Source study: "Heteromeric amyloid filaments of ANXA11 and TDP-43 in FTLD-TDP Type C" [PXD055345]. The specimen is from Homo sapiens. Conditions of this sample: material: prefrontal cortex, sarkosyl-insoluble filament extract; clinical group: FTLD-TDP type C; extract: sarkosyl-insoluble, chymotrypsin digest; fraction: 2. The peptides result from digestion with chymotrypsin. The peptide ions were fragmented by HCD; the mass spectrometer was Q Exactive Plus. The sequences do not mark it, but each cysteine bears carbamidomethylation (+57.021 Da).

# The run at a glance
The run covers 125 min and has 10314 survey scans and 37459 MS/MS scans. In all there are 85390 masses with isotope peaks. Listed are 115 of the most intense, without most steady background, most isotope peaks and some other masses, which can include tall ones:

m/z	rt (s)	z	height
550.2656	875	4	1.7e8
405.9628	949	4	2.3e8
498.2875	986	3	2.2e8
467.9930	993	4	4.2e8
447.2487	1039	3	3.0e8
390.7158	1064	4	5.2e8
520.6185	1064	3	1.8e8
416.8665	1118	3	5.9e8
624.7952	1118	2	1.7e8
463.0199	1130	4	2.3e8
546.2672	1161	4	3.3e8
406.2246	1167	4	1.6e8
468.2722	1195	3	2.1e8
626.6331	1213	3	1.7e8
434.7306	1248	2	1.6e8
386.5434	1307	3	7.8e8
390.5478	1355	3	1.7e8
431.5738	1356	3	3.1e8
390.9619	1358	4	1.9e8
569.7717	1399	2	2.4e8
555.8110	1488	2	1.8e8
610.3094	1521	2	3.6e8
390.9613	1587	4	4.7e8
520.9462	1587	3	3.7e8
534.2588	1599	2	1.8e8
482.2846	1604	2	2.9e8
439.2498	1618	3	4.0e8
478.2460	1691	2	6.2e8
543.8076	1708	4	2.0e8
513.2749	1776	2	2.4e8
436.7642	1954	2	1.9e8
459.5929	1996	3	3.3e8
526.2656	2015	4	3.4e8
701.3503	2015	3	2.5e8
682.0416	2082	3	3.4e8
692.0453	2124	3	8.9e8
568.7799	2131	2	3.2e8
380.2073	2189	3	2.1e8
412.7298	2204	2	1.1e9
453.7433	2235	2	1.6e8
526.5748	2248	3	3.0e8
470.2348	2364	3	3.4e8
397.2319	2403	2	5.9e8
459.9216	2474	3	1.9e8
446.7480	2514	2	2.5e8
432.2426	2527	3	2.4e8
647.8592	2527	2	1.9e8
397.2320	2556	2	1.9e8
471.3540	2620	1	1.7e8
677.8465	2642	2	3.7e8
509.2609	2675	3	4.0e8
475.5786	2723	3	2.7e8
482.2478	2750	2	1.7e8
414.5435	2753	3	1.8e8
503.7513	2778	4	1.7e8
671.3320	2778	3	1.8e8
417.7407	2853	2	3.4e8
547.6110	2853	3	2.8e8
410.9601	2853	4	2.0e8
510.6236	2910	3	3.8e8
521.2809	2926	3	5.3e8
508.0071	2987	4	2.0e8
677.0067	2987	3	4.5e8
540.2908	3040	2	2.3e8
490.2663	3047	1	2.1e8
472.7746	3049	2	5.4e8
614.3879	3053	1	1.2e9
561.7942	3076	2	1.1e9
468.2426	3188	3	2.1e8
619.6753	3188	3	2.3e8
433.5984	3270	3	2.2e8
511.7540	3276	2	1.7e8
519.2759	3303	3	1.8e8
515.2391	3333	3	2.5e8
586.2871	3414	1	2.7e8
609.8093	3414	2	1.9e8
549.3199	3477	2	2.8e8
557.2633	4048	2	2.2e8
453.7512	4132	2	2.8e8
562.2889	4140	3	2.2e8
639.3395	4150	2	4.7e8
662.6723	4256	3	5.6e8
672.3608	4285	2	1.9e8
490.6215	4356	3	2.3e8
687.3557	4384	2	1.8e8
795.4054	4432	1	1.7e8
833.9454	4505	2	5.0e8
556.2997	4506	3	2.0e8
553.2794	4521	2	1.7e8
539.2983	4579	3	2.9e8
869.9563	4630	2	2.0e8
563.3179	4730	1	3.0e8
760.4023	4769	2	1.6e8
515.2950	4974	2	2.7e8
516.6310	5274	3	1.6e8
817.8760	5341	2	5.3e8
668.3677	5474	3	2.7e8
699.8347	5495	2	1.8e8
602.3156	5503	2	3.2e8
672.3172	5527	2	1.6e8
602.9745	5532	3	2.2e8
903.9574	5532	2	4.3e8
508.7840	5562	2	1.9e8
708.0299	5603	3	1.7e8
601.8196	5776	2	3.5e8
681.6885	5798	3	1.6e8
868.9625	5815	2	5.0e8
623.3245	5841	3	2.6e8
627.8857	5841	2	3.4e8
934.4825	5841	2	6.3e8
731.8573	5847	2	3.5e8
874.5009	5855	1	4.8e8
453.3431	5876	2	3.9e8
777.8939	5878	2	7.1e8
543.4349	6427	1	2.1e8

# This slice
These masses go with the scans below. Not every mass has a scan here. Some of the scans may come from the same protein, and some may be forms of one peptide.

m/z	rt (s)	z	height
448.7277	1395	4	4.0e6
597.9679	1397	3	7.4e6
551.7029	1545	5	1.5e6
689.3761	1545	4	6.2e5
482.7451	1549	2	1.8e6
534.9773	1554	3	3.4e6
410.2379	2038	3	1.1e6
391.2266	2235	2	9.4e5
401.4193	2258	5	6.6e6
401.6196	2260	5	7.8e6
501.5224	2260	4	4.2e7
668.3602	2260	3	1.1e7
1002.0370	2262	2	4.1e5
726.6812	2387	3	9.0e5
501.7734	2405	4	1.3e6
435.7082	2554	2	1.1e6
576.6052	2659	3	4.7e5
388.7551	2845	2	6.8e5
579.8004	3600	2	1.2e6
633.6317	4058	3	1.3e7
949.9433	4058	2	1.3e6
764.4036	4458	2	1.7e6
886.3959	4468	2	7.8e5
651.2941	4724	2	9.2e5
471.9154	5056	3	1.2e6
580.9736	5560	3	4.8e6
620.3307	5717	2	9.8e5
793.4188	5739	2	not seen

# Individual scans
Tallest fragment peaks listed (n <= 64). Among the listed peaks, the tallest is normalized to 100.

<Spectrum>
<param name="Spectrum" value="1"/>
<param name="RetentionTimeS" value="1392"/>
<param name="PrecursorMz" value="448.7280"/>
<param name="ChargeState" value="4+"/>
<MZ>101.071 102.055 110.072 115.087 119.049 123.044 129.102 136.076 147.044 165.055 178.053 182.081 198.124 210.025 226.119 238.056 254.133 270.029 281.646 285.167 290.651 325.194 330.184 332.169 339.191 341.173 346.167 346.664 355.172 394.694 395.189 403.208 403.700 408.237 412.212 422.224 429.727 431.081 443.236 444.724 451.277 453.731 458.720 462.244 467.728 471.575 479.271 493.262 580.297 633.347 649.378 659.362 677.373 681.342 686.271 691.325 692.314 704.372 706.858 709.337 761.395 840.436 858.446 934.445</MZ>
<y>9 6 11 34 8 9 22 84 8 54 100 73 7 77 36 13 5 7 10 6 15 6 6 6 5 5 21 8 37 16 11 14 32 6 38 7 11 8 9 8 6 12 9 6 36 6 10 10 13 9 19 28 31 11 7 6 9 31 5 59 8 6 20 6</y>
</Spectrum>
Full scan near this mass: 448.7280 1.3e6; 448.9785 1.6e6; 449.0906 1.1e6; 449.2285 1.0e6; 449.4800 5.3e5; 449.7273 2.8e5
Candidate peptides:
1. QRHASEPQPGPRAPTY 99%
From: Disks large-associated protein 3 (DLGAP3, O95886)
Fragment annotation: 101.07 (a1), 102.06 (immonium E), 110.07 (immonium H), 136.08 (immonium Y), 182.08 (y1), 198.12 (internal-PQ-CO), 226.12 (internal-PQ), 281.65 (b5-H2O 2+), 285.17 (b2), 290.65 (b5 2+), 346.17 (b6-H2O 2+), 355.17 (b6 2+), 394.69 (b7-H2O 2+), 395.19 (b7-NH3 2+), 403.70 (b7 2+), 408.24 (internal-PGPR), 422.22 (b3), 429.73 (y8 2+), 458.72 (b8-H2O 2+), 467.73 (b8 2+), 471.58 (b13 3+), 479.27 (internal-PGPRA), 493.26 (b4), 580.30 (b5), 633.35 (internal-PQPGPR), 681.34 (a6), 691.33 (b6-H2O), 692.31 (b6-NH3), 704.37 (y6), 706.86 (b13 2+), 709.34 (b6), 761.40 (y7), 840.44 (y8-H2O), 858.45 (y8), 934.45 (b8)

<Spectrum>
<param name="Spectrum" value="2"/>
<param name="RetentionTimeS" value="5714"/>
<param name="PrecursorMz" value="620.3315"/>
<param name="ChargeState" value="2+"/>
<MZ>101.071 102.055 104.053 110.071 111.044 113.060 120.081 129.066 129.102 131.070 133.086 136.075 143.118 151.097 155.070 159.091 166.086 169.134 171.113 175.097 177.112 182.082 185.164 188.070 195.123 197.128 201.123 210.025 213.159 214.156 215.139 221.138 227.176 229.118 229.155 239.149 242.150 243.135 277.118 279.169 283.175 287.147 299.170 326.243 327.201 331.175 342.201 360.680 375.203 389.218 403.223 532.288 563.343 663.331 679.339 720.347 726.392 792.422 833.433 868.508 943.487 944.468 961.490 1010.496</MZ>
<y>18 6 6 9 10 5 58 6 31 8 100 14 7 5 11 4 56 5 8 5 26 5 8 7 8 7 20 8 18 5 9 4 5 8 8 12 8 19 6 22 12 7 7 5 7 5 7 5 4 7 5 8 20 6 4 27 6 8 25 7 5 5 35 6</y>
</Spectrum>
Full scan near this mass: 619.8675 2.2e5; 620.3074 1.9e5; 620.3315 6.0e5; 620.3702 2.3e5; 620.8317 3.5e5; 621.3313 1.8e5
Candidate peptides:
1. KFAGQMGIQLF 99%
From: Ras-related protein Rab-35 (RAB35, Q15286)
Fragment annotation: 101.07 (immonium Q), 104.05 (immonium M), 120.08 (immonium F), 166.09 (y1), 279.17 (y2), 299.17 (internal-GIQ), 360.68 (b7 2+), 389.22 (y3-H2O), 532.29 (b5), 663.33 (b6), 720.35 (b7), 833.43 (b8), 943.49 (b9-H2O), 944.47 (b9-NH3), 961.49 (b9)

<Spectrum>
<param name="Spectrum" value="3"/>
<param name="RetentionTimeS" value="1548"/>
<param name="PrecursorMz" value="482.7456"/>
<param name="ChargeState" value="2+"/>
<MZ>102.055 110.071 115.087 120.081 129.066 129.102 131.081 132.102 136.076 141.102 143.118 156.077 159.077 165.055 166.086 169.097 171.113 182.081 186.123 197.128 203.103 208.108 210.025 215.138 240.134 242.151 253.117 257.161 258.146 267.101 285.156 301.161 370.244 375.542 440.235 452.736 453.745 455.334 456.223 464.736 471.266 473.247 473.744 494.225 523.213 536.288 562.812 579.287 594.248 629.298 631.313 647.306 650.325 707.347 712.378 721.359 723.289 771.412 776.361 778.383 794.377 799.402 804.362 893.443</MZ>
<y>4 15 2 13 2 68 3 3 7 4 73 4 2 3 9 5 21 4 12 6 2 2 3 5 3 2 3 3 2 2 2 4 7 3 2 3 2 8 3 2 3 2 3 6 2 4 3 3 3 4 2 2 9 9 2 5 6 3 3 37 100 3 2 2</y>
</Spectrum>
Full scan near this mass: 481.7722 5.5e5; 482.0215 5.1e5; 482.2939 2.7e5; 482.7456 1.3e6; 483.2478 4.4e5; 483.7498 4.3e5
Candidate peptides:
1. AVSGRPGSSF 99%
From: Disks large-associated protein 3 (DLGAP3, O95886)
Fragment annotation: 120.08 (immonium F), 143.12 (a2), 166.09 (y1), 171.11 (b2), 240.13 (b3-H2O), 253.12 (y2), 258.15 (b3), 301.16 (internal-SGR), 471.27 (b5), 473.74 (prec-H2O 2+), 494.23 (y5), 650.33 (y6), 707.35 (y7), 712.38 (b8), 771.41 (a9), 776.36 (y8-H2O), 794.38 (y8), 799.40 (b9), 893.44 (y9)

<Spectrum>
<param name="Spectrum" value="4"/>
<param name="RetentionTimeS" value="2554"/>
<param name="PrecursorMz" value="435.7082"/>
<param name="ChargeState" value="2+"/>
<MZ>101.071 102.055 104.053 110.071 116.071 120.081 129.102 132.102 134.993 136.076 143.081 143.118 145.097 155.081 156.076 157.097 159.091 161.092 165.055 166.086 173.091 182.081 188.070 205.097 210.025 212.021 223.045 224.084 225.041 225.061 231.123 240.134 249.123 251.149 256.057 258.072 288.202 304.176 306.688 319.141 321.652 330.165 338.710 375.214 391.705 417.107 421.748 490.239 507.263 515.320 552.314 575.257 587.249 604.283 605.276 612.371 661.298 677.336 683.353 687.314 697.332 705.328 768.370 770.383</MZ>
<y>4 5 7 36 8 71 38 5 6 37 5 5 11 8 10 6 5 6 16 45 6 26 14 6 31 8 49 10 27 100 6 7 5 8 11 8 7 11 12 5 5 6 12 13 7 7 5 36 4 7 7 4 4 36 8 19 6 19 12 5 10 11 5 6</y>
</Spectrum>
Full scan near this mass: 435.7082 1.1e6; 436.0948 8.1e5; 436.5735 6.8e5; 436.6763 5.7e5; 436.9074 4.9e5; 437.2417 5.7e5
Candidate peptides:
1. RFADNTF 85%
From: Ras-related protein Rab-35 (RAB35, Q15286)
Fragment annotation: 120.08 (immonium F), 166.09 (y1), 249.12 (y2-H2O), 304.18 (b2), 375.21 (b3), 490.24 (b4), 604.28 (b5), 677.34 (a6), 687.31 (b6-H2O), 705.33 (b6)

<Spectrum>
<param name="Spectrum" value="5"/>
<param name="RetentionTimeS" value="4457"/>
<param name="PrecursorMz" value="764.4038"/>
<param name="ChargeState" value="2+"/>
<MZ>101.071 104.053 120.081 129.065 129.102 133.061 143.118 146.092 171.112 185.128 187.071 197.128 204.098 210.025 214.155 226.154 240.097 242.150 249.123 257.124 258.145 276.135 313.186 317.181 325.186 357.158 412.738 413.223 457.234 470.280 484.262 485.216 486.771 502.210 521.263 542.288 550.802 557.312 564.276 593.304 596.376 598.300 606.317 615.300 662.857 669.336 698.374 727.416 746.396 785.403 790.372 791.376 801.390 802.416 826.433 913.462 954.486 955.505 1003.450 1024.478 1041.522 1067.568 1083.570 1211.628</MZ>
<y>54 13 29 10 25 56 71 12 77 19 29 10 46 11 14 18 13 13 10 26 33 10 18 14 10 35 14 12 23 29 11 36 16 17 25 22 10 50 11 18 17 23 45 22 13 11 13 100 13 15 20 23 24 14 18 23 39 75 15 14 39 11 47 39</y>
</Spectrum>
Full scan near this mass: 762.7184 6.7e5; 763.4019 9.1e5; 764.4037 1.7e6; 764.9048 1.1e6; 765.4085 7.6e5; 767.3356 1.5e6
Candidate peptides:
1. AVSPKLMPMQQIAN 99%
From: Succinyl-CoA:3-ketoacid coenzyme A transferase 1, mitochondrial (OXCT1, P55809)
Fragment annotation: 101.07 (immonium Q), 104.05 (immonium M), 133.06 (y1), 143.12 (a2), 171.11 (b2), 185.13 (internal-IA), 187.07 (y2-NH3), 204.10 (y2), 214.16 (internal-QI-CO), 226.15 (internal-PK), 242.15 (internal-QI), 257.12 (internal-QQ), 258.15 (b3), 313.19 (internal-SPK), 317.18 (y3), 357.16 (internal-PMQ), 412.74 (b8 2+), 470.28 (internal-PKLM), 485.22 (internal-PMQQ), 542.29 (b10 2+), 596.38 (b6), 598.30 (internal-PMQQI), 606.32 (b11 2+), 662.86 (b12 2+), 669.34 (internal-PMQQIA), 698.37 (b13 2+), 727.42 (b7), 801.39 (y7), 955.51 (b9), 1083.57 (b10), 1211.63 (b11)

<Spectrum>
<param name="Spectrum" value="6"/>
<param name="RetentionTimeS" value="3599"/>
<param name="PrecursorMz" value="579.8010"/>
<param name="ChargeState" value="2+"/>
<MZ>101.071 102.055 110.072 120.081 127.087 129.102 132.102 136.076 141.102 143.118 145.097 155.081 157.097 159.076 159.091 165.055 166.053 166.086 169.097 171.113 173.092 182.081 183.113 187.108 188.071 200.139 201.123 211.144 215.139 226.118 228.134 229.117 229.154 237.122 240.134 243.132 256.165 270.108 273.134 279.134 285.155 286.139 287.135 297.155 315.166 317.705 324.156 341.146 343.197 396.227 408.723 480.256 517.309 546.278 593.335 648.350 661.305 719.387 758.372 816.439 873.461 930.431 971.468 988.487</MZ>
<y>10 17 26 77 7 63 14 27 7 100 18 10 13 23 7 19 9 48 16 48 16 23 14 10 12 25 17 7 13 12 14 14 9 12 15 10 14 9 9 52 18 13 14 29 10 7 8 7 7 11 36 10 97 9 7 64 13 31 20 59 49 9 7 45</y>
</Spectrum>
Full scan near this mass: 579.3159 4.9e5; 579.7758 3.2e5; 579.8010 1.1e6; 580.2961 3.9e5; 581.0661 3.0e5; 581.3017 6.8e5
Candidate peptides:
1. GLDGPAMGARTL 99%
From: Disks large-associated protein 3 (DLGAP3, O95886)
Fragment annotation: 132.10 (y1), 143.12 (a2), 171.11 (b2), 215.14 (y2-H2O), 226.12 (internal-GPA), 270.11 (internal-DGP), 286.14 (b3), 341.15 (internal-DGPA), 408.72 (y8 2+), 517.31 (y5), 648.35 (y6), 719.39 (y7), 816.44 (y8), 873.46 (y9), 971.47 (y10-NH3), 988.49 (y10)

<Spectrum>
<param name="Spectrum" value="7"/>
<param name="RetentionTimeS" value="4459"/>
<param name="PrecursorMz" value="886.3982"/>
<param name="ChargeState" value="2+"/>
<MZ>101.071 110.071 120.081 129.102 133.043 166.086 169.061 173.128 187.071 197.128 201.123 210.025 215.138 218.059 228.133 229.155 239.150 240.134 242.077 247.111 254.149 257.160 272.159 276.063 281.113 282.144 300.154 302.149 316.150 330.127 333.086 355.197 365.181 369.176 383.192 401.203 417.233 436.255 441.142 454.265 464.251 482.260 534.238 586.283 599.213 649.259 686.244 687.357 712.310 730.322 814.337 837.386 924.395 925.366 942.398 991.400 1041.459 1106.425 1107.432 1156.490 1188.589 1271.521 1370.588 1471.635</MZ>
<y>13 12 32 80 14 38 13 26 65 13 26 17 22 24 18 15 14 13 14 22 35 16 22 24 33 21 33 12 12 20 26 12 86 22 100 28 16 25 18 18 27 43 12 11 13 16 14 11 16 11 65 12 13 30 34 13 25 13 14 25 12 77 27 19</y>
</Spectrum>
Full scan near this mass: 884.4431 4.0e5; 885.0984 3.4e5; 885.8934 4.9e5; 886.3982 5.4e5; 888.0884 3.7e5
Candidate peptides:
1. EGLTVDDVQKSTGCDF with an M+1 precursor 99%
From: Succinyl-CoA:3-ketoacid coenzyme A transferase 1, mitochondrial (OXCT1, P55809)
Fragment annotation: 101.07 (immonium Q), 120.08 (immonium F), 133.04 (immonium C(cam)), 166.09 (y1), 169.06 (b2-H2O), 173.13 (internal-TV-CO), 187.07 (b2), 197.13 (internal-LT-H2O), 201.12 (internal-TV), 215.14 (internal-LT), 218.06 (internal-GC), 228.13 (internal-VQ), 257.16 (internal-QK), 272.16 (a3), 276.06 (internal-CD), 281.11 (y2), 282.14 (b3-H2O), 300.15 (b3), 316.15 (internal-TVD), 330.13 (internal-VDD), 333.09 (internal-GCD), 383.19 (b4-H2O), 401.20 (b4), 441.14 (y3), 482.26 (b5-H2O), 599.21 (y5), 686.24 (y6), 712.31 (b7-H2O), 730.32 (b7), 814.34 (y7), 924.40 (y8-H2O), 925.37 (y8-NH3), 942.40 (y8), 1041.46 (y9), 1156.49 (y10), 1271.52 (y11), 1370.59 (y12), 1471.64 (y13)

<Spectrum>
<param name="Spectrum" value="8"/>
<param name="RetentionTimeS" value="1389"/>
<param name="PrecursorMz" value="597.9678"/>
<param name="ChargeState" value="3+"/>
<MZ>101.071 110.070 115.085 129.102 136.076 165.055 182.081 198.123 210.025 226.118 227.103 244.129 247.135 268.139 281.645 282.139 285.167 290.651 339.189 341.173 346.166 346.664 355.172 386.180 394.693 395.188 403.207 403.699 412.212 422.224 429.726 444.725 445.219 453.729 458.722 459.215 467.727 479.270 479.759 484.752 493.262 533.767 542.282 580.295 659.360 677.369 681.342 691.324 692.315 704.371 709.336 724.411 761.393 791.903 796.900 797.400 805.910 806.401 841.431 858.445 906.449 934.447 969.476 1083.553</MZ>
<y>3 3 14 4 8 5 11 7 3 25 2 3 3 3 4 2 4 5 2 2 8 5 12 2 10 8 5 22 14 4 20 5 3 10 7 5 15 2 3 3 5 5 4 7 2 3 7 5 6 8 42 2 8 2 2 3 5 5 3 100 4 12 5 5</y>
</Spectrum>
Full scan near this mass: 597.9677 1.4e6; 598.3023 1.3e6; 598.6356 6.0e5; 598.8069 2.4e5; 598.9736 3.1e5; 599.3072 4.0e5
The same neutral mass as scan 1, in a different charge state and at about the same time. Recurring here: scan 1's b7 2+, b8, b8 2+, y1, y6, y7, y8 and y8 2+.
Candidate peptides:
1. QRHASEPQPGPRAPTY 99%
From: Disks large-associated protein 3 (DLGAP3, O95886)
Fragment annotation: 101.07 (a1), 110.07 (immonium H), 136.08 (immonium Y), 182.08 (y1), 198.12 (internal-PQ-CO), 226.12 (internal-PQ), 227.10 (internal-EP), 247.14 (b4 2+), 268.14 (b2-NH3), 281.65 (b5-H2O 2+), 282.14 (b5-NH3 2+), 285.17 (b2), 290.65 (b5 2+), 346.17 (b6-H2O 2+), 355.17 (b6 2+), 394.69 (b7-H2O 2+), 395.19 (b7-NH3 2+), 403.70 (b7 2+), 422.22 (b3), 429.73 (y8 2+), 458.72 (b8-H2O 2+), 459.22 (b8-NH3 2+), 467.73 (b8 2+), 479.27 (internal-PGPRA), 484.75 (y9-H2O 2+), 493.26 (b4), 533.77 (y10-NH3 2+), 542.28 (y10 2+), 580.30 (b5), 681.34 (a6), 691.32 (b6-H2O), 692.32 (b6-NH3), 704.37 (y6), 709.34 (b6), 761.39 (y7), 796.90 (b15-H2O 2+), 797.40 (b15-NH3 2+), 805.91 (b15 2+), 858.45 (y8), 906.45 (a8), 934.45 (b8), 969.48 (y9-NH3), 1083.55 (y10)

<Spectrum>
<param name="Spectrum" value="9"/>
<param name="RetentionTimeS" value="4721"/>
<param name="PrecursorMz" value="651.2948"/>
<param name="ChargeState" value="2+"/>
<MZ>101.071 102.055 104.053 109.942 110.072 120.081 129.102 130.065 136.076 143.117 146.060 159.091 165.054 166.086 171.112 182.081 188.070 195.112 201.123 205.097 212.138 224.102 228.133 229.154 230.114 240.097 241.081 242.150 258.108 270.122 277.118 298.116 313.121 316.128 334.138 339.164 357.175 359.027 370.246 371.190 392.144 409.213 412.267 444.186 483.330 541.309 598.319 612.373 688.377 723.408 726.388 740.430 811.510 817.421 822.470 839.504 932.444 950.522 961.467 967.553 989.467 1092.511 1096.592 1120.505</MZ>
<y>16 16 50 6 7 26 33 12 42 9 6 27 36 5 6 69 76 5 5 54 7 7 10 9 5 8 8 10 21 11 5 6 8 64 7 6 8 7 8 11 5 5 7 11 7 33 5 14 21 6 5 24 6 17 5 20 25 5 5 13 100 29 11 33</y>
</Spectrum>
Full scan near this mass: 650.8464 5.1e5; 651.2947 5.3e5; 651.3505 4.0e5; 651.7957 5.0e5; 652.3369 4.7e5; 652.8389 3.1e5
Candidate peptides:
1. RAALEFEDGMY 99%
From: Succinyl-CoA:3-ketoacid coenzyme A transferase 1, mitochondrial (OXCT1, P55809) (or a close relative)
Fragment annotation: 102.06 (immonium E), 104.05 (immonium M), 120.08 (immonium F), 136.08 (immonium Y), 182.08 (y1), 313.12 (y2), 392.14 (internal-FED), 409.21 (b7 2+), 412.27 (b4), 541.31 (b5), 688.38 (b6), 817.42 (b7), 932.44 (b8), 961.47 (a9), 989.47 (b9), 1092.51 (a10), 1120.51 (b10)

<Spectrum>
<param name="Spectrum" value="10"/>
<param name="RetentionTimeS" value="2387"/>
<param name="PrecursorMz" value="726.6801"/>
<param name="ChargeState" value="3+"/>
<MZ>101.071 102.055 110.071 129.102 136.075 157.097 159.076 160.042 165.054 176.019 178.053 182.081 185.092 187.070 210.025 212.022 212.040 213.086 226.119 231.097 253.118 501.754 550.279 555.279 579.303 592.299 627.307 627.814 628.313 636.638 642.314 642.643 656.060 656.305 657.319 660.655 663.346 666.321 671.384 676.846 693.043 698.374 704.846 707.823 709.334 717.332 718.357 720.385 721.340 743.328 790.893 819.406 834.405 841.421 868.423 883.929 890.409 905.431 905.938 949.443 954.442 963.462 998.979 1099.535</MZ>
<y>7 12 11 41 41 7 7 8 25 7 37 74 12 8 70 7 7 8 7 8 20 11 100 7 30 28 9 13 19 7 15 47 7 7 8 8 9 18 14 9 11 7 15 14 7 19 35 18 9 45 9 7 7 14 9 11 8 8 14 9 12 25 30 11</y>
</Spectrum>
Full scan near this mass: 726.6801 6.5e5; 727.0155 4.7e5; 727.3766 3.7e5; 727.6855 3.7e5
Candidate peptides:
1. VGNKNDDPERKVVETEDAY 99%
From: Ras-related protein Rab-35 (RAB35, Q15286)
Fragment annotation: 102.06 (immonium E), 129.10 (a2), 136.08 (immonium Y), 157.10 (b2), 182.08 (y1), 253.12 (y2), 627.31 (b11 2+), 627.81 (b11 2+ isotope), 628.31 (b6), 636.64 (y16 3+), 676.85 (b12 2+), 718.36 (y12 2+), 743.33 (b7), 790.89 (b14 2+), 841.42 (b15 2+), 890.41 (y15 2+), 905.94 (b16 2+), 954.44 (y16 2+), 963.46 (b17 2+), 998.98 (b18 2+)

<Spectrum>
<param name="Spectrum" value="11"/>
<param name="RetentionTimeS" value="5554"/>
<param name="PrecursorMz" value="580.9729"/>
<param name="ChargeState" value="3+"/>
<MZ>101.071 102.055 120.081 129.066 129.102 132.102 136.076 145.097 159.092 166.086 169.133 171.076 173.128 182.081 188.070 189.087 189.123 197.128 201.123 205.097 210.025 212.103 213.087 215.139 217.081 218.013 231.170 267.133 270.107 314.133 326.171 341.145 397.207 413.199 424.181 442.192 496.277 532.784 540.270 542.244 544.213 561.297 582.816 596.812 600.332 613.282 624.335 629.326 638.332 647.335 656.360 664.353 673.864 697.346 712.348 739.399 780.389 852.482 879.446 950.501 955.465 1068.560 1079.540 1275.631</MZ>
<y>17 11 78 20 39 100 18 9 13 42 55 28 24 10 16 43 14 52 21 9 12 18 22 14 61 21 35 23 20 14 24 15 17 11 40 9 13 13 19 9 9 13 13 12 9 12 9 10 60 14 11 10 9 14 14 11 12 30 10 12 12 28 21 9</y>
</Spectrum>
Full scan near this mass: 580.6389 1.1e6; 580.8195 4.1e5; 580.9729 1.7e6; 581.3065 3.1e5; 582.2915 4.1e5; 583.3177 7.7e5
Candidate peptides:
1. TDPVEAVKDIPDGATVL with an M+1 precursor 99%
From: Succinyl-CoA:3-ketoacid coenzyme A transferase 1, mitochondrial (OXCT1, P55809)
Fragment annotation: 102.06 (immonium E), 132.10 (y1), 189.09 (a2), 217.08 (b2), 231.17 (y2), 270.11 (internal-PDG), 314.13 (b3), 326.17 (internal-PVE), 341.15 (internal-PDGA), 397.21 (internal-PVEA), 413.20 (b4), 442.19 (internal-PDGAT), 496.28 (internal-PVEAV), 542.24 (b5), 613.28 (b6), 664.35 (y13 2+), 712.35 (b7), 955.47 (b9), 1068.56 (b10)

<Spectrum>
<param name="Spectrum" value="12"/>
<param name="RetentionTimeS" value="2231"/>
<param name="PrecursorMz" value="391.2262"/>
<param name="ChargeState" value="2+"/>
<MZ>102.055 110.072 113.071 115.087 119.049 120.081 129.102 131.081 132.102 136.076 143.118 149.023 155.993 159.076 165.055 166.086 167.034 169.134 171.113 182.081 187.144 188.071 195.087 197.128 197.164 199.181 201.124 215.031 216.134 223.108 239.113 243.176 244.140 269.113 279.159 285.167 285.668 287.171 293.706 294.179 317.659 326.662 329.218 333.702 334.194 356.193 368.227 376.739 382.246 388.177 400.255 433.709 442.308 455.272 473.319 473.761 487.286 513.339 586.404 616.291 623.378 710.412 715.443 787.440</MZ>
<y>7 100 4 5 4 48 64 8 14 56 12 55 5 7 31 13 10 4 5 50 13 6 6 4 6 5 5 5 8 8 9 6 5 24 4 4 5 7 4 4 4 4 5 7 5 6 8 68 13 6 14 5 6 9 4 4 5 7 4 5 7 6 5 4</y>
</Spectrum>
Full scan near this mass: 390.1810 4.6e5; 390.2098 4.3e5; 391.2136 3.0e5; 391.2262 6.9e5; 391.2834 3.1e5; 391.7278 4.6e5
Candidate peptides:
1. ASKIISY 95%
From: 6-phosphogluconate dehydrogenase, decarboxylating (PGD, P52209)
Fragment annotation: 131.08 (a2), 136.08 (immonium Y), 159.08 (b2), 182.08 (y1), 269.11 (y2), 287.17 (b3), 329.22 (internal-SKI), 382.25 (b4-H2O), 400.26 (b4), 513.34 (b5), 623.38 (y5), 710.41 (y6)

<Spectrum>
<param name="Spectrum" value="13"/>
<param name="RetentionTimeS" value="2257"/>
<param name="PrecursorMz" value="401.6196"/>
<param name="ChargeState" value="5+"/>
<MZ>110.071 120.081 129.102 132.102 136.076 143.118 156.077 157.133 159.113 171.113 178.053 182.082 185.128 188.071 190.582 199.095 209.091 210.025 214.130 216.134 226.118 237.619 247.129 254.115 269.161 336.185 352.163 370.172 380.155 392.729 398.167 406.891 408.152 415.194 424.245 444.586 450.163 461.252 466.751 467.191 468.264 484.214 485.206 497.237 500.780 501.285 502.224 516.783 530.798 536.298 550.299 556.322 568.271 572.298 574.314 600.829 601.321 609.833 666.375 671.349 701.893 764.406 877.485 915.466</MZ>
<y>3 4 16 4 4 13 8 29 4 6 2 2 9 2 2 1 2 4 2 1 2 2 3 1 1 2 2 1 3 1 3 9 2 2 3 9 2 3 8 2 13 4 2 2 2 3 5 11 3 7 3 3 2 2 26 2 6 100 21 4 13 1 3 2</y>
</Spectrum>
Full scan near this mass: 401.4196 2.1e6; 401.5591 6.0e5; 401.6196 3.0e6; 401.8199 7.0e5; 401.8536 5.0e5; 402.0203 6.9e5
Candidate peptides:
1. NKDGSVAIASKPREVREF with an M+1 precursor 99%
From: Succinyl-CoA:3-ketoacid coenzyme A transferase 1, mitochondrial (OXCT1, P55809)
Fragment annotation: 120.08 (immonium F), 143.12 (internal-VA-CO), 157.13 (internal-AI-CO), 171.11 (internal-VA), 185.13 (internal-AI), 199.10 (b4-H2O 2+), 216.13 (internal-SK), 226.12 (y3 2+), 398.17 (b4-NH3), 406.89 (y10 3+), 415.19 (b4), 444.59 (y11 3+), 466.75 (y7 2+), 468.26 (y12 3+), 484.21 (b5-H2O), 501.29 (y13 3+), 502.22 (b5), 530.80 (y8 2+), 536.30 (b11 2+), 550.30 (y4), 574.31 (y9 2+), 600.83 (y10-H2O 2+), 601.32 (y10-NH3 2+), 609.83 (y10 2+), 666.38 (y11 2+), 701.89 (y12 2+), 915.47 (y7-NH3)

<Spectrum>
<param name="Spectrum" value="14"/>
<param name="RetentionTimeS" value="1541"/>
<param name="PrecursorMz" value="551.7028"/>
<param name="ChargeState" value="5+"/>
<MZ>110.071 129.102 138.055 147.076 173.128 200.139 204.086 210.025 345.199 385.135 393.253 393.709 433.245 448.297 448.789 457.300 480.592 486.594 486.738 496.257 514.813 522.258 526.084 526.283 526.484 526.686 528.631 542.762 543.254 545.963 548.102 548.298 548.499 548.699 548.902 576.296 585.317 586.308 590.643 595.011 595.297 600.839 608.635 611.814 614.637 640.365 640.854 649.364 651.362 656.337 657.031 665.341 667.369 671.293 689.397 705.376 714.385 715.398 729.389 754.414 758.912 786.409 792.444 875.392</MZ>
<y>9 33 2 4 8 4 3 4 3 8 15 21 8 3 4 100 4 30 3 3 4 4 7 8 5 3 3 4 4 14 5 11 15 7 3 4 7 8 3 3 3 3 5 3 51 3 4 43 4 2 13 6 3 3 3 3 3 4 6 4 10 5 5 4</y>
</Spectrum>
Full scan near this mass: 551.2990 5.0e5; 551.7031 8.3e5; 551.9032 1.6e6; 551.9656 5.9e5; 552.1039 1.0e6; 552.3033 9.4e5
Candidate peptides:
1. SIRKEGDGEAKSAKPGDDVRERIIK 90%
From: Succinyl-CoA:3-ketoacid coenzyme A transferase 1, mitochondrial (OXCT1, P55809)
Fragment annotation: 129.10 (y1-H2O), 173.13 (a2), 200.14 (internal-AK), 385.14 (internal-PGDD), 393.71 (b7 2+), 433.25 (y11 3+), 448.30 (y7-H2O 2+), 448.79 (y7-NH3 2+), 457.30 (y7 2+), 486.59 (b14 3+), 486.74 (b9 2+), 514.81 (y8 2+), 522.26 (b10 2+), 528.63 (y14 3+), 548.10 (prec-H2O 5+), 548.30 (prec-NH3 5+), 548.50 (prec-NH3 5+ isotope), 548.70 (prec-NH3 5+ 2nd isotope), 548.90 (prec-NH3 5+ 3rd isotope), 576.30 (b17 3+), 586.31 (b11 2+), 595.01 (y16 3+), 600.84 (y10 2+), 614.64 (b18 3+), 640.85 (y11-NH3 2+), 649.36 (y11 2+), 656.34 (b13-H2O 2+), 657.03 (y18 3+), 665.34 (b13 2+), 714.39 (y20 3+), 729.39 (b14 2+), 786.41 (b7), 792.44 (y14 2+)

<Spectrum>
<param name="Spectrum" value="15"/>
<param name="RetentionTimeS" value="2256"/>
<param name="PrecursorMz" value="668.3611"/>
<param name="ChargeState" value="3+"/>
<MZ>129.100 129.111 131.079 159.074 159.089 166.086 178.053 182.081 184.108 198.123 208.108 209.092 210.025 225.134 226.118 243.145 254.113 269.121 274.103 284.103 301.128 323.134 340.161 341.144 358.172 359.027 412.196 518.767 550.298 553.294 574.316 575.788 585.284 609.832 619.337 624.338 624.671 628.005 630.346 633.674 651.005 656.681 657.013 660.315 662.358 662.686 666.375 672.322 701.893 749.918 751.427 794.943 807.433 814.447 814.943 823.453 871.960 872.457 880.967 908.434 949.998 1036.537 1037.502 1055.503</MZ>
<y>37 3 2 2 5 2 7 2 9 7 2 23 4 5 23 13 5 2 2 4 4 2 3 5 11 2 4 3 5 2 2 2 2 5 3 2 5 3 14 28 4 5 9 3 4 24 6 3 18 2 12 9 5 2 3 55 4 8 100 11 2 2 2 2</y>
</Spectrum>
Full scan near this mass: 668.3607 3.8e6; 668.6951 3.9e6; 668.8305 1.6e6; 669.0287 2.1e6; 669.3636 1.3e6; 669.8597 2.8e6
Candidate peptides:
1. NKDGSVAIASKPREVREF 99%
From: Succinyl-CoA:3-ketoacid coenzyme A transferase 1, mitochondrial (OXCT1, P55809)
Fragment annotation: 166.09 (y1), 225.13 (b2-H2O), 226.12 (y3 2+), 243.15 (b2), 340.16 (b3-H2O), 341.14 (b3-NH3), 358.17 (b3), 550.30 (y4), 574.32 (y9 2+), 609.83 (y10 2+), 630.35 (y17 3+), 662.36 (prec-H2O 3+), 662.69 (prec-NH3 3+), 666.38 (y11 2+), 701.89 (y12 2+), 751.43 (y13 2+), 794.94 (y14 2+), 814.45 (y15-H2O 2+), 814.94 (y15-NH3 2+), 823.45 (y15 2+), 871.96 (y16-H2O 2+), 872.46 (y16-NH3 2+), 880.97 (y16 2+)

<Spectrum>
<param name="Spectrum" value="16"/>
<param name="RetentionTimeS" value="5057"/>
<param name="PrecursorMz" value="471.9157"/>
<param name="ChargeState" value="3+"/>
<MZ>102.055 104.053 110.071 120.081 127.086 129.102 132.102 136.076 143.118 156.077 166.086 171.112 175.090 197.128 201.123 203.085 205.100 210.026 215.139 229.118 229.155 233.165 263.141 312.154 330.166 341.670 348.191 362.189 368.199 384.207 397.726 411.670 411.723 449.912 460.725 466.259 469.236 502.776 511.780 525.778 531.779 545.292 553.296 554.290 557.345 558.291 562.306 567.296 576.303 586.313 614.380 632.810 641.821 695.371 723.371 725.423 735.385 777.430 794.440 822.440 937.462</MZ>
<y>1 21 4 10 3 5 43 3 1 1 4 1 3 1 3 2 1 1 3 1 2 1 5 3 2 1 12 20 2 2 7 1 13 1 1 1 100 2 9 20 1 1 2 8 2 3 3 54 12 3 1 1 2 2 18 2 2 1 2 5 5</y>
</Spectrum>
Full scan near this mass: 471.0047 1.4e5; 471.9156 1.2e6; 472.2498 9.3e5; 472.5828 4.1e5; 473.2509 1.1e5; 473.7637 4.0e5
Candidate peptides:
1. AMIRGGHVDLTML 99%
From: Succinyl-CoA:3-ketoacid coenzyme A transferase 1, mitochondrial (OXCT1, P55809)
Fragment annotation: 104.05 (immonium M), 110.07 (immonium H), 132.10 (y1), 175.09 (a2), 197.13 (internal-LT-H2O), 201.12 (internal-DL-CO), 203.09 (b2), 215.14 (internal-LT), 229.12 (internal-DL), 263.14 (y2), 312.15 (internal-DLT-H2O), 330.17 (internal-DLT), 362.19 (b7 2+), 411.72 (b8 2+), 460.73 (b9-NH3 2+), 469.24 (b9 2+), 525.78 (b10 2+), 567.30 (b11-H2O 2+), 576.30 (b11 2+), 586.31 (b6), 641.82 (b12 2+), 695.37 (a7), 723.37 (b7), 794.44 (a8), 822.44 (b8), 937.46 (b9)

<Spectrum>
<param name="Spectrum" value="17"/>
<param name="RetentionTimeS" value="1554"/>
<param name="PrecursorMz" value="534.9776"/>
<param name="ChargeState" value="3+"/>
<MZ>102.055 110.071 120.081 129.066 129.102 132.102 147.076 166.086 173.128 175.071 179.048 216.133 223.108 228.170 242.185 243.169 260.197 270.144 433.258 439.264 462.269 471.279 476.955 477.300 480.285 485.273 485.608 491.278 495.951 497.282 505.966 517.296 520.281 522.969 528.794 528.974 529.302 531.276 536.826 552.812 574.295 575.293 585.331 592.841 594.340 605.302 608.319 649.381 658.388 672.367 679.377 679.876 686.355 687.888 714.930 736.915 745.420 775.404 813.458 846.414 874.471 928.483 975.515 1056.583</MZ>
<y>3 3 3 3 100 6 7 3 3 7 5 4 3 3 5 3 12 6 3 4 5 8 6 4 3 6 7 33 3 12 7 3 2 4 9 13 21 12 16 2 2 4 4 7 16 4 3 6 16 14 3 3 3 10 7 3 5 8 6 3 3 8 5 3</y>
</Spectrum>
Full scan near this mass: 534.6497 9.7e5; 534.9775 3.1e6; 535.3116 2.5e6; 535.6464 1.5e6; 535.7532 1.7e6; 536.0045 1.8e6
Candidate peptides:
1. SSLKDERIQASKKL 99%
From: 6-phosphogluconate dehydrogenase, decarboxylating (PGD, P52209)
Fragment annotation: 102.06 (immonium E), 132.10 (y1), 147.08 (a2), 175.07 (b2), 242.19 (y2-H2O), 243.17 (y2-NH3), 260.20 (y2), 270.14 (b3-H2O), 439.26 (y11 3+), 476.96 (y12 3+), 505.97 (y13 3+), 520.28 (b9-H2O 2+), 528.97 (prec-H2O 3+), 529.30 (prec-NH3 3+), 531.28 (b5), 536.83 (y9 2+), 585.33 (y10-H2O 2+), 594.34 (y10 2+), 608.32 (b11 2+), 649.38 (y11-H2O 2+), 658.39 (y11 2+), 672.37 (b12 2+), 714.93 (y12 2+)

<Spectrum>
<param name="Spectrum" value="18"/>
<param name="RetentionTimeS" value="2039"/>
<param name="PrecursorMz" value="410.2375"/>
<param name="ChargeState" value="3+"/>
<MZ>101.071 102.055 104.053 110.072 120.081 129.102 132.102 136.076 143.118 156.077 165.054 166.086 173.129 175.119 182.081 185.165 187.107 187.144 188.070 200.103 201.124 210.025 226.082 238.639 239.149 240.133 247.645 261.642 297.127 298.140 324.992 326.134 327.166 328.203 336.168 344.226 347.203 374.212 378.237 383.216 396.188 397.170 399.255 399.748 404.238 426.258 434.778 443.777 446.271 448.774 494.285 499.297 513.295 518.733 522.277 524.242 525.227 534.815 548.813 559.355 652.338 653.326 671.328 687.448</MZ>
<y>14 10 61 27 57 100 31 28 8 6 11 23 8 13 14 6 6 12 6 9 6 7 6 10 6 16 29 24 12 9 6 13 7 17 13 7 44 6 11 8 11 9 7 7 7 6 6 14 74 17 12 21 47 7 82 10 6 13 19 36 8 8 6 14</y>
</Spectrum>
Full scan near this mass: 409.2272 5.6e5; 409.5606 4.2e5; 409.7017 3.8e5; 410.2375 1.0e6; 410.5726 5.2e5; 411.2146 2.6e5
Candidate peptides:
1. QDVAQKIVATR 99%
From: Arf-GAP with GTPase, ANK repeat and PH domain-containing protein 1 (AGAP1, Q9UPQ3)
Fragment annotation: 101.07 (a1), 175.12 (y1), 226.08 (b2-H2O), 326.13 (b3-NH3), 327.17 (b6-NH3 2+), 344.23 (y6 2+), 347.20 (y3), 383.22 (b7-H2O 2+), 396.19 (b4-H2O), 397.17 (b4-NH3), 399.26 (y7-H2O 2+), 399.75 (y7-NH3 2+), 404.24 (prec-H2O 3+), 443.78 (y8 2+), 446.27 (y4), 524.24 (b5-H2O), 525.23 (b5-NH3), 559.36 (y5), 652.34 (b6-H2O), 653.33 (b6-NH3), 687.45 (y6)

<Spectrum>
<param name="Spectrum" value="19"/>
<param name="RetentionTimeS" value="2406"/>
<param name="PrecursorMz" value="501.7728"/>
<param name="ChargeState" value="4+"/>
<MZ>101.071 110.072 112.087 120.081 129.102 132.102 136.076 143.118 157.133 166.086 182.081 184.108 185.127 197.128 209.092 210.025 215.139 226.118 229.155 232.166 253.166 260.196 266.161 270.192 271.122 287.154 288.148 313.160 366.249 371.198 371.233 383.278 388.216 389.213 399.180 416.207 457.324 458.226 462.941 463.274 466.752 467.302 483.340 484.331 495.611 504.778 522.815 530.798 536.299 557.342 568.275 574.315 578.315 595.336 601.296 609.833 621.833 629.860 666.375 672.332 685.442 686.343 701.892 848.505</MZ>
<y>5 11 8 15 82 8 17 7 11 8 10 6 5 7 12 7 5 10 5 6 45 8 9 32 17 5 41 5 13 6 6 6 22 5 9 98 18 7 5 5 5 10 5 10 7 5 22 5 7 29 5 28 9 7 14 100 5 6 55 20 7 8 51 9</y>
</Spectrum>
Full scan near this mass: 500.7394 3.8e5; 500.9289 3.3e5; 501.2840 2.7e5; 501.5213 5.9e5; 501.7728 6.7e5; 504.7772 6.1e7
Candidate peptides:
1. NKDGSVAIASKPREVREF with an M+1 precursor 90%
From: Succinyl-CoA:3-ketoacid coenzyme A transferase 1, mitochondrial (OXCT1, P55809)
Fragment annotation: 112.09 (immonium R-NH3), 120.08 (immonium F), 166.09 (y1), 226.12 (y3 2+), 466.75 (y7 2+), 530.80 (y8 2+), 536.30 (b11 2+), 574.32 (y9 2+), 601.30 (b6), 609.83 (y10 2+), 666.38 (y11 2+), 672.33 (b7), 701.89 (y12 2+)

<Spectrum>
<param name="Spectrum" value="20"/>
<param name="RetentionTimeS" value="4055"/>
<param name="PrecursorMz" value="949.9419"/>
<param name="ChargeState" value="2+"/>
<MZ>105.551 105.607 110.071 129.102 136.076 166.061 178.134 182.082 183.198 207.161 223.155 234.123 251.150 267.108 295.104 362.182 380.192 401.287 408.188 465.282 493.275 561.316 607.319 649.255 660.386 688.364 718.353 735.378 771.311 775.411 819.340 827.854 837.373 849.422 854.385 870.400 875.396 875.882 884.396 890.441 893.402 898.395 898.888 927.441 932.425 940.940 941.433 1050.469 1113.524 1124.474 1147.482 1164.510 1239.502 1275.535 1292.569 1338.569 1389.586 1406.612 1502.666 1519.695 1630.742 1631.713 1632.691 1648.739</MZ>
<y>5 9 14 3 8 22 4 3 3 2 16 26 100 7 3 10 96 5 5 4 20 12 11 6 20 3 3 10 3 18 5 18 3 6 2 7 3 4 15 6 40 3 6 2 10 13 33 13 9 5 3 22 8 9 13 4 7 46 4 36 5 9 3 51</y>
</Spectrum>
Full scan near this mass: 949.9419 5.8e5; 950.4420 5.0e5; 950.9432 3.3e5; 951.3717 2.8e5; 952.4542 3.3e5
Candidate peptides:
1. LHEINQNCDDVCRIL 99%
From: Ras-related protein Rab-35 (RAB35, Q15286)
Fragment annotation: 110.07 (immonium H), 223.16 (a2), 251.15 (b2), 267.11 (internal-HE), 362.18 (b3-H2O), 380.19 (b3), 401.29 (y3), 465.28 (a4), 493.28 (b4), 561.32 (y4), 607.32 (b5), 660.39 (y5), 718.35 (b6-NH3), 735.38 (b6), 775.41 (y6), 819.34 (b13-NH3 2+), 827.85 (b13 2+), 849.42 (b7), 875.40 (b14-H2O 2+), 875.88 (b14-NH3 2+), 884.40 (b14 2+), 890.44 (y7), 893.40 (y14 2+), 940.94 (prec-H2O 2+), 941.43 (prec-NH3 2+), 1050.47 (y8), 1124.47 (b9), 1147.48 (y9-NH3), 1164.51 (y9), 1239.50 (b10), 1275.54 (y10-NH3), 1292.57 (y10), 1338.57 (b11), 1389.59 (y11-NH3), 1406.61 (y11), 1502.67 (y12-NH3), 1519.70 (y12), 1631.71 (y13-NH3), 1648.74 (y13)

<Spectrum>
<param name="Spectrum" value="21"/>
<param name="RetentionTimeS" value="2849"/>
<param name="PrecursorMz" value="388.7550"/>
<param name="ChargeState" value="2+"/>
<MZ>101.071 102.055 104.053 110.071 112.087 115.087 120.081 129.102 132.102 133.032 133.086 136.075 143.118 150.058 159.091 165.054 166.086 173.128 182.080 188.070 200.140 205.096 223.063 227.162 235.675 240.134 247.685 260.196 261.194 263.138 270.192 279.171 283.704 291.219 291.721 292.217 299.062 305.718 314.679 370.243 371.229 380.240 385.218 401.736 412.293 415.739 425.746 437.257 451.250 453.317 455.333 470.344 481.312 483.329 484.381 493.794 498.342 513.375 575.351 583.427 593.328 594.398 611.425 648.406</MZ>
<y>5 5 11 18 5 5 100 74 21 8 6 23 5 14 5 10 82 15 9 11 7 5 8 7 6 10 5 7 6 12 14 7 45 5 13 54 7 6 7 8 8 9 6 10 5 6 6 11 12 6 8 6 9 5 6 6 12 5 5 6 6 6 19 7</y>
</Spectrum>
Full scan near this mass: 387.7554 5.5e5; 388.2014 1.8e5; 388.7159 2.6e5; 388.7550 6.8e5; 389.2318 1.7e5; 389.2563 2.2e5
Candidate peptides:
1. KAKGILF 45%
From: 6-phosphogluconate dehydrogenase, decarboxylating (PGD, P52209), if the peptide is right
Fragment annotation: 120.08 (immonium F), 166.09 (y1), 200.14 (b2), 279.17 (y2), 370.24 (internal-AKGI), 380.24 (prec-NH3 2+), 412.29 (internal-KGIL), 470.34 (a5), 481.31 (b5-NH3), 498.34 (b5), 583.43 (a6), 594.40 (b6-NH3), 611.43 (b6), 648.41 (y6)

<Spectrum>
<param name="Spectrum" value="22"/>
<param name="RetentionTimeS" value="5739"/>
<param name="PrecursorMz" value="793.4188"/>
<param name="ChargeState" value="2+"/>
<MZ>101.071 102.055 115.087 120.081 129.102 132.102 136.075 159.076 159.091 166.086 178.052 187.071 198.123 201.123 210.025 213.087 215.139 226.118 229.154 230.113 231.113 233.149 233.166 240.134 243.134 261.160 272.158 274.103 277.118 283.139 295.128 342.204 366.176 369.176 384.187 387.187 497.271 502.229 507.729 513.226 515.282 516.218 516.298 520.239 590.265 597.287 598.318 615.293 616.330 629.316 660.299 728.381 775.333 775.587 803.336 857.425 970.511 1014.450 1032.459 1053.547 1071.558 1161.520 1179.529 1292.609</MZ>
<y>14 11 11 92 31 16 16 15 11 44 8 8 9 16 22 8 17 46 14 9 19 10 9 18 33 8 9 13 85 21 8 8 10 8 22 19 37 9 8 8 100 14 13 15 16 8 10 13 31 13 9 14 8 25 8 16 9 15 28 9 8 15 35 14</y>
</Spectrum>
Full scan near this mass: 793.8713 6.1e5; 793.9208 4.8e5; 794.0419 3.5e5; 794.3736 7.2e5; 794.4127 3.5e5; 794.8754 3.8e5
Candidate peptides:
1. LSGELEVELTPQGTL 99%
From: Succinyl-CoA:3-ketoacid coenzyme A transferase 1, mitochondrial (OXCT1, P55809)
Fragment annotation: 101.07 (immonium Q), 102.06 (immonium E), 132.10 (y1), 201.12 (b2), 215.14 (y2-H2O), 233.15 (y2), 240.13 (b3-H2O), 272.16 (y3-H2O), 274.10 (internal-SGE), 283.14 (internal-PQG), 342.20 (internal-LEV), 369.18 (b4-H2O), 384.19 (internal-TPQG), 387.19 (b4), 497.27 (y5-H2O), 515.28 (y5), 598.32 (y6-H2O), 616.33 (y6), 629.32 (b6), 728.38 (b7), 857.43 (b8), 970.51 (b9), 1053.55 (b10-H2O), 1071.56 (b10)
Likely also present: EKFDPDATQFIEF (2+), giving 166.09 (y1), 295.13 (y2), 520.24 (b4), 1032.46 (b9), 1179.53 (b10), 1292.61 (b11)

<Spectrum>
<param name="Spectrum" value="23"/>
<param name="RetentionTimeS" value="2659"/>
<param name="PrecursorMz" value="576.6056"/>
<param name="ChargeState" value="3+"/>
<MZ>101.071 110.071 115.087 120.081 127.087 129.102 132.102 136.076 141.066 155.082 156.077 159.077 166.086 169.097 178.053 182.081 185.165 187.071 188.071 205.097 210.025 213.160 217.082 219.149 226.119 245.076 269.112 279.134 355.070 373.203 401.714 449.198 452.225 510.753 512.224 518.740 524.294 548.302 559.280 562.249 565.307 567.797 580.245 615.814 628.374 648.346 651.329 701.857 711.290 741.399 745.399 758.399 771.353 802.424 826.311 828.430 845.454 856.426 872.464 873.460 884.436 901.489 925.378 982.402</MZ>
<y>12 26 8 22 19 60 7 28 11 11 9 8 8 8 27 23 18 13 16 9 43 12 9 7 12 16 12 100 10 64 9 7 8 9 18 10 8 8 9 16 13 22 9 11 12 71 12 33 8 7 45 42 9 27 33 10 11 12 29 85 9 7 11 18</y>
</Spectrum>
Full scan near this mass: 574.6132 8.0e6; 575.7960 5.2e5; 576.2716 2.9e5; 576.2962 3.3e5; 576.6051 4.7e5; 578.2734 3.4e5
Candidate peptides:
1. ADQQHMDVGPAARAPY with an M+1 precursor 99%
From: Disks large-associated protein 3 (DLGAP3, O95886)
Fragment annotation: 101.07 (immonium Q), 110.07 (immonium H), 136.08 (immonium Y), 159.08 (a2), 182.08 (y1), 187.07 (b2), 226.12 (internal-GPA), 279.13 (y2), 373.20 (y7 2+), 401.71 (y8 2+), 580.25 (b5), 648.35 (y6), 711.29 (b6), 745.40 (y7), 802.42 (y8), 826.31 (b7), 901.49 (y9), 925.38 (b8), 982.40 (b9)

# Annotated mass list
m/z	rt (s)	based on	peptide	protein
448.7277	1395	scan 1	QRHASEPQPGPRAPTY	DLGAP3
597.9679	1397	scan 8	QRHASEPQPGPRAPTY	DLGAP3
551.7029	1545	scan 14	SIRKEGDGEAKSAKPGDDVRERIIK	OXCT1
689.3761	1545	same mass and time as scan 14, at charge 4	SIRKEGDGEAKSAKPGDDVRERIIK	OXCT1
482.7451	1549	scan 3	AVSGRPGSSF	DLGAP3
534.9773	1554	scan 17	SSLKDERIQASKKL	PGD
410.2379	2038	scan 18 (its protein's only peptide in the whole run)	QDVAQKIVATR	AGAP1 (rests on one peptide)
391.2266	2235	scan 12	ASKIISY	PGD
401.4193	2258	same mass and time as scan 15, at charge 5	NKDGSVAIASKPREVREF	OXCT1
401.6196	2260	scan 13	NKDGSVAIASKPREVREF with an M+1 precursor	OXCT1
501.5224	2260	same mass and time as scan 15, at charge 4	NKDGSVAIASKPREVREF	OXCT1
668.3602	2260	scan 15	NKDGSVAIASKPREVREF	OXCT1
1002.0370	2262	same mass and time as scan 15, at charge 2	NKDGSVAIASKPREVREF	OXCT1
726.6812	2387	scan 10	VGNKNDDPERKVVETEDAY	RAB35
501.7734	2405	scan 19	NKDGSVAIASKPREVREF with an M+1 precursor	OXCT1
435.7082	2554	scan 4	RFADNTF	RAB35
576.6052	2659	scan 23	ADQQHMDVGPAARAPY with an M+1 precursor	DLGAP3
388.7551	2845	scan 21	KAKGILF (only a guess)	PGD, if the peptide is right
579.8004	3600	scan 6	GLDGPAMGARTL	DLGAP3
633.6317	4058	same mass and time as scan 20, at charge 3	LHEINQNCDDVCRIL	RAB35
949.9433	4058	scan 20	LHEINQNCDDVCRIL	RAB35
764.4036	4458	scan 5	AVSPKLMPMQQIAN	OXCT1
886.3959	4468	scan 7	EGLTVDDVQKSTGCDF with an M+1 precursor	OXCT1
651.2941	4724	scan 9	RAALEFEDGMY	OXCT1 (or a close relative)
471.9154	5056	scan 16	AMIRGGHVDLTML	OXCT1
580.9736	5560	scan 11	TDPVEAVKDIPDGATVL with an M+1 precursor	OXCT1
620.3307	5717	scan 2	KFAGQMGIQLF	RAB35
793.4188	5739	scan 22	LSGELEVELTPQGTL	OXCT1

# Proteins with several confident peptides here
- Scans 1, 3, 6, 8 and 23: 4 peptides of Disks large-associated protein 3 (DLGAP3, O95886). These scans cover residues 18-33, 526-535, 584-595 and 710-725 of its 979 residues.
- Scans 2, 4, 10 and 20: 4 peptides of Ras-related protein Rab-35 (RAB35, Q15286). These scans cover residues 27-33 and 103-147 of its 201 residues.
- Scans 5, 7, 9, 11, 13, 14, 15, 16, 19 and 22: 8 peptides of Succinyl-CoA:3-ketoacid coenzyme A transferase 1, mitochondrial (OXCT1, P55809). These scans cover residues 44-60, 127-141, 175-192, 283-318, 387-399 and 491-520 of its 520 residues. 1 of the peptides could also come from a close relative.
- Scans 12 and 17: 2 peptides of 6-phosphogluconate dehydrogenase, decarboxylating (PGD, P52209). These scans cover residues 291-304 and 329-335 of its 483 residues. Scan 21 may belong here too.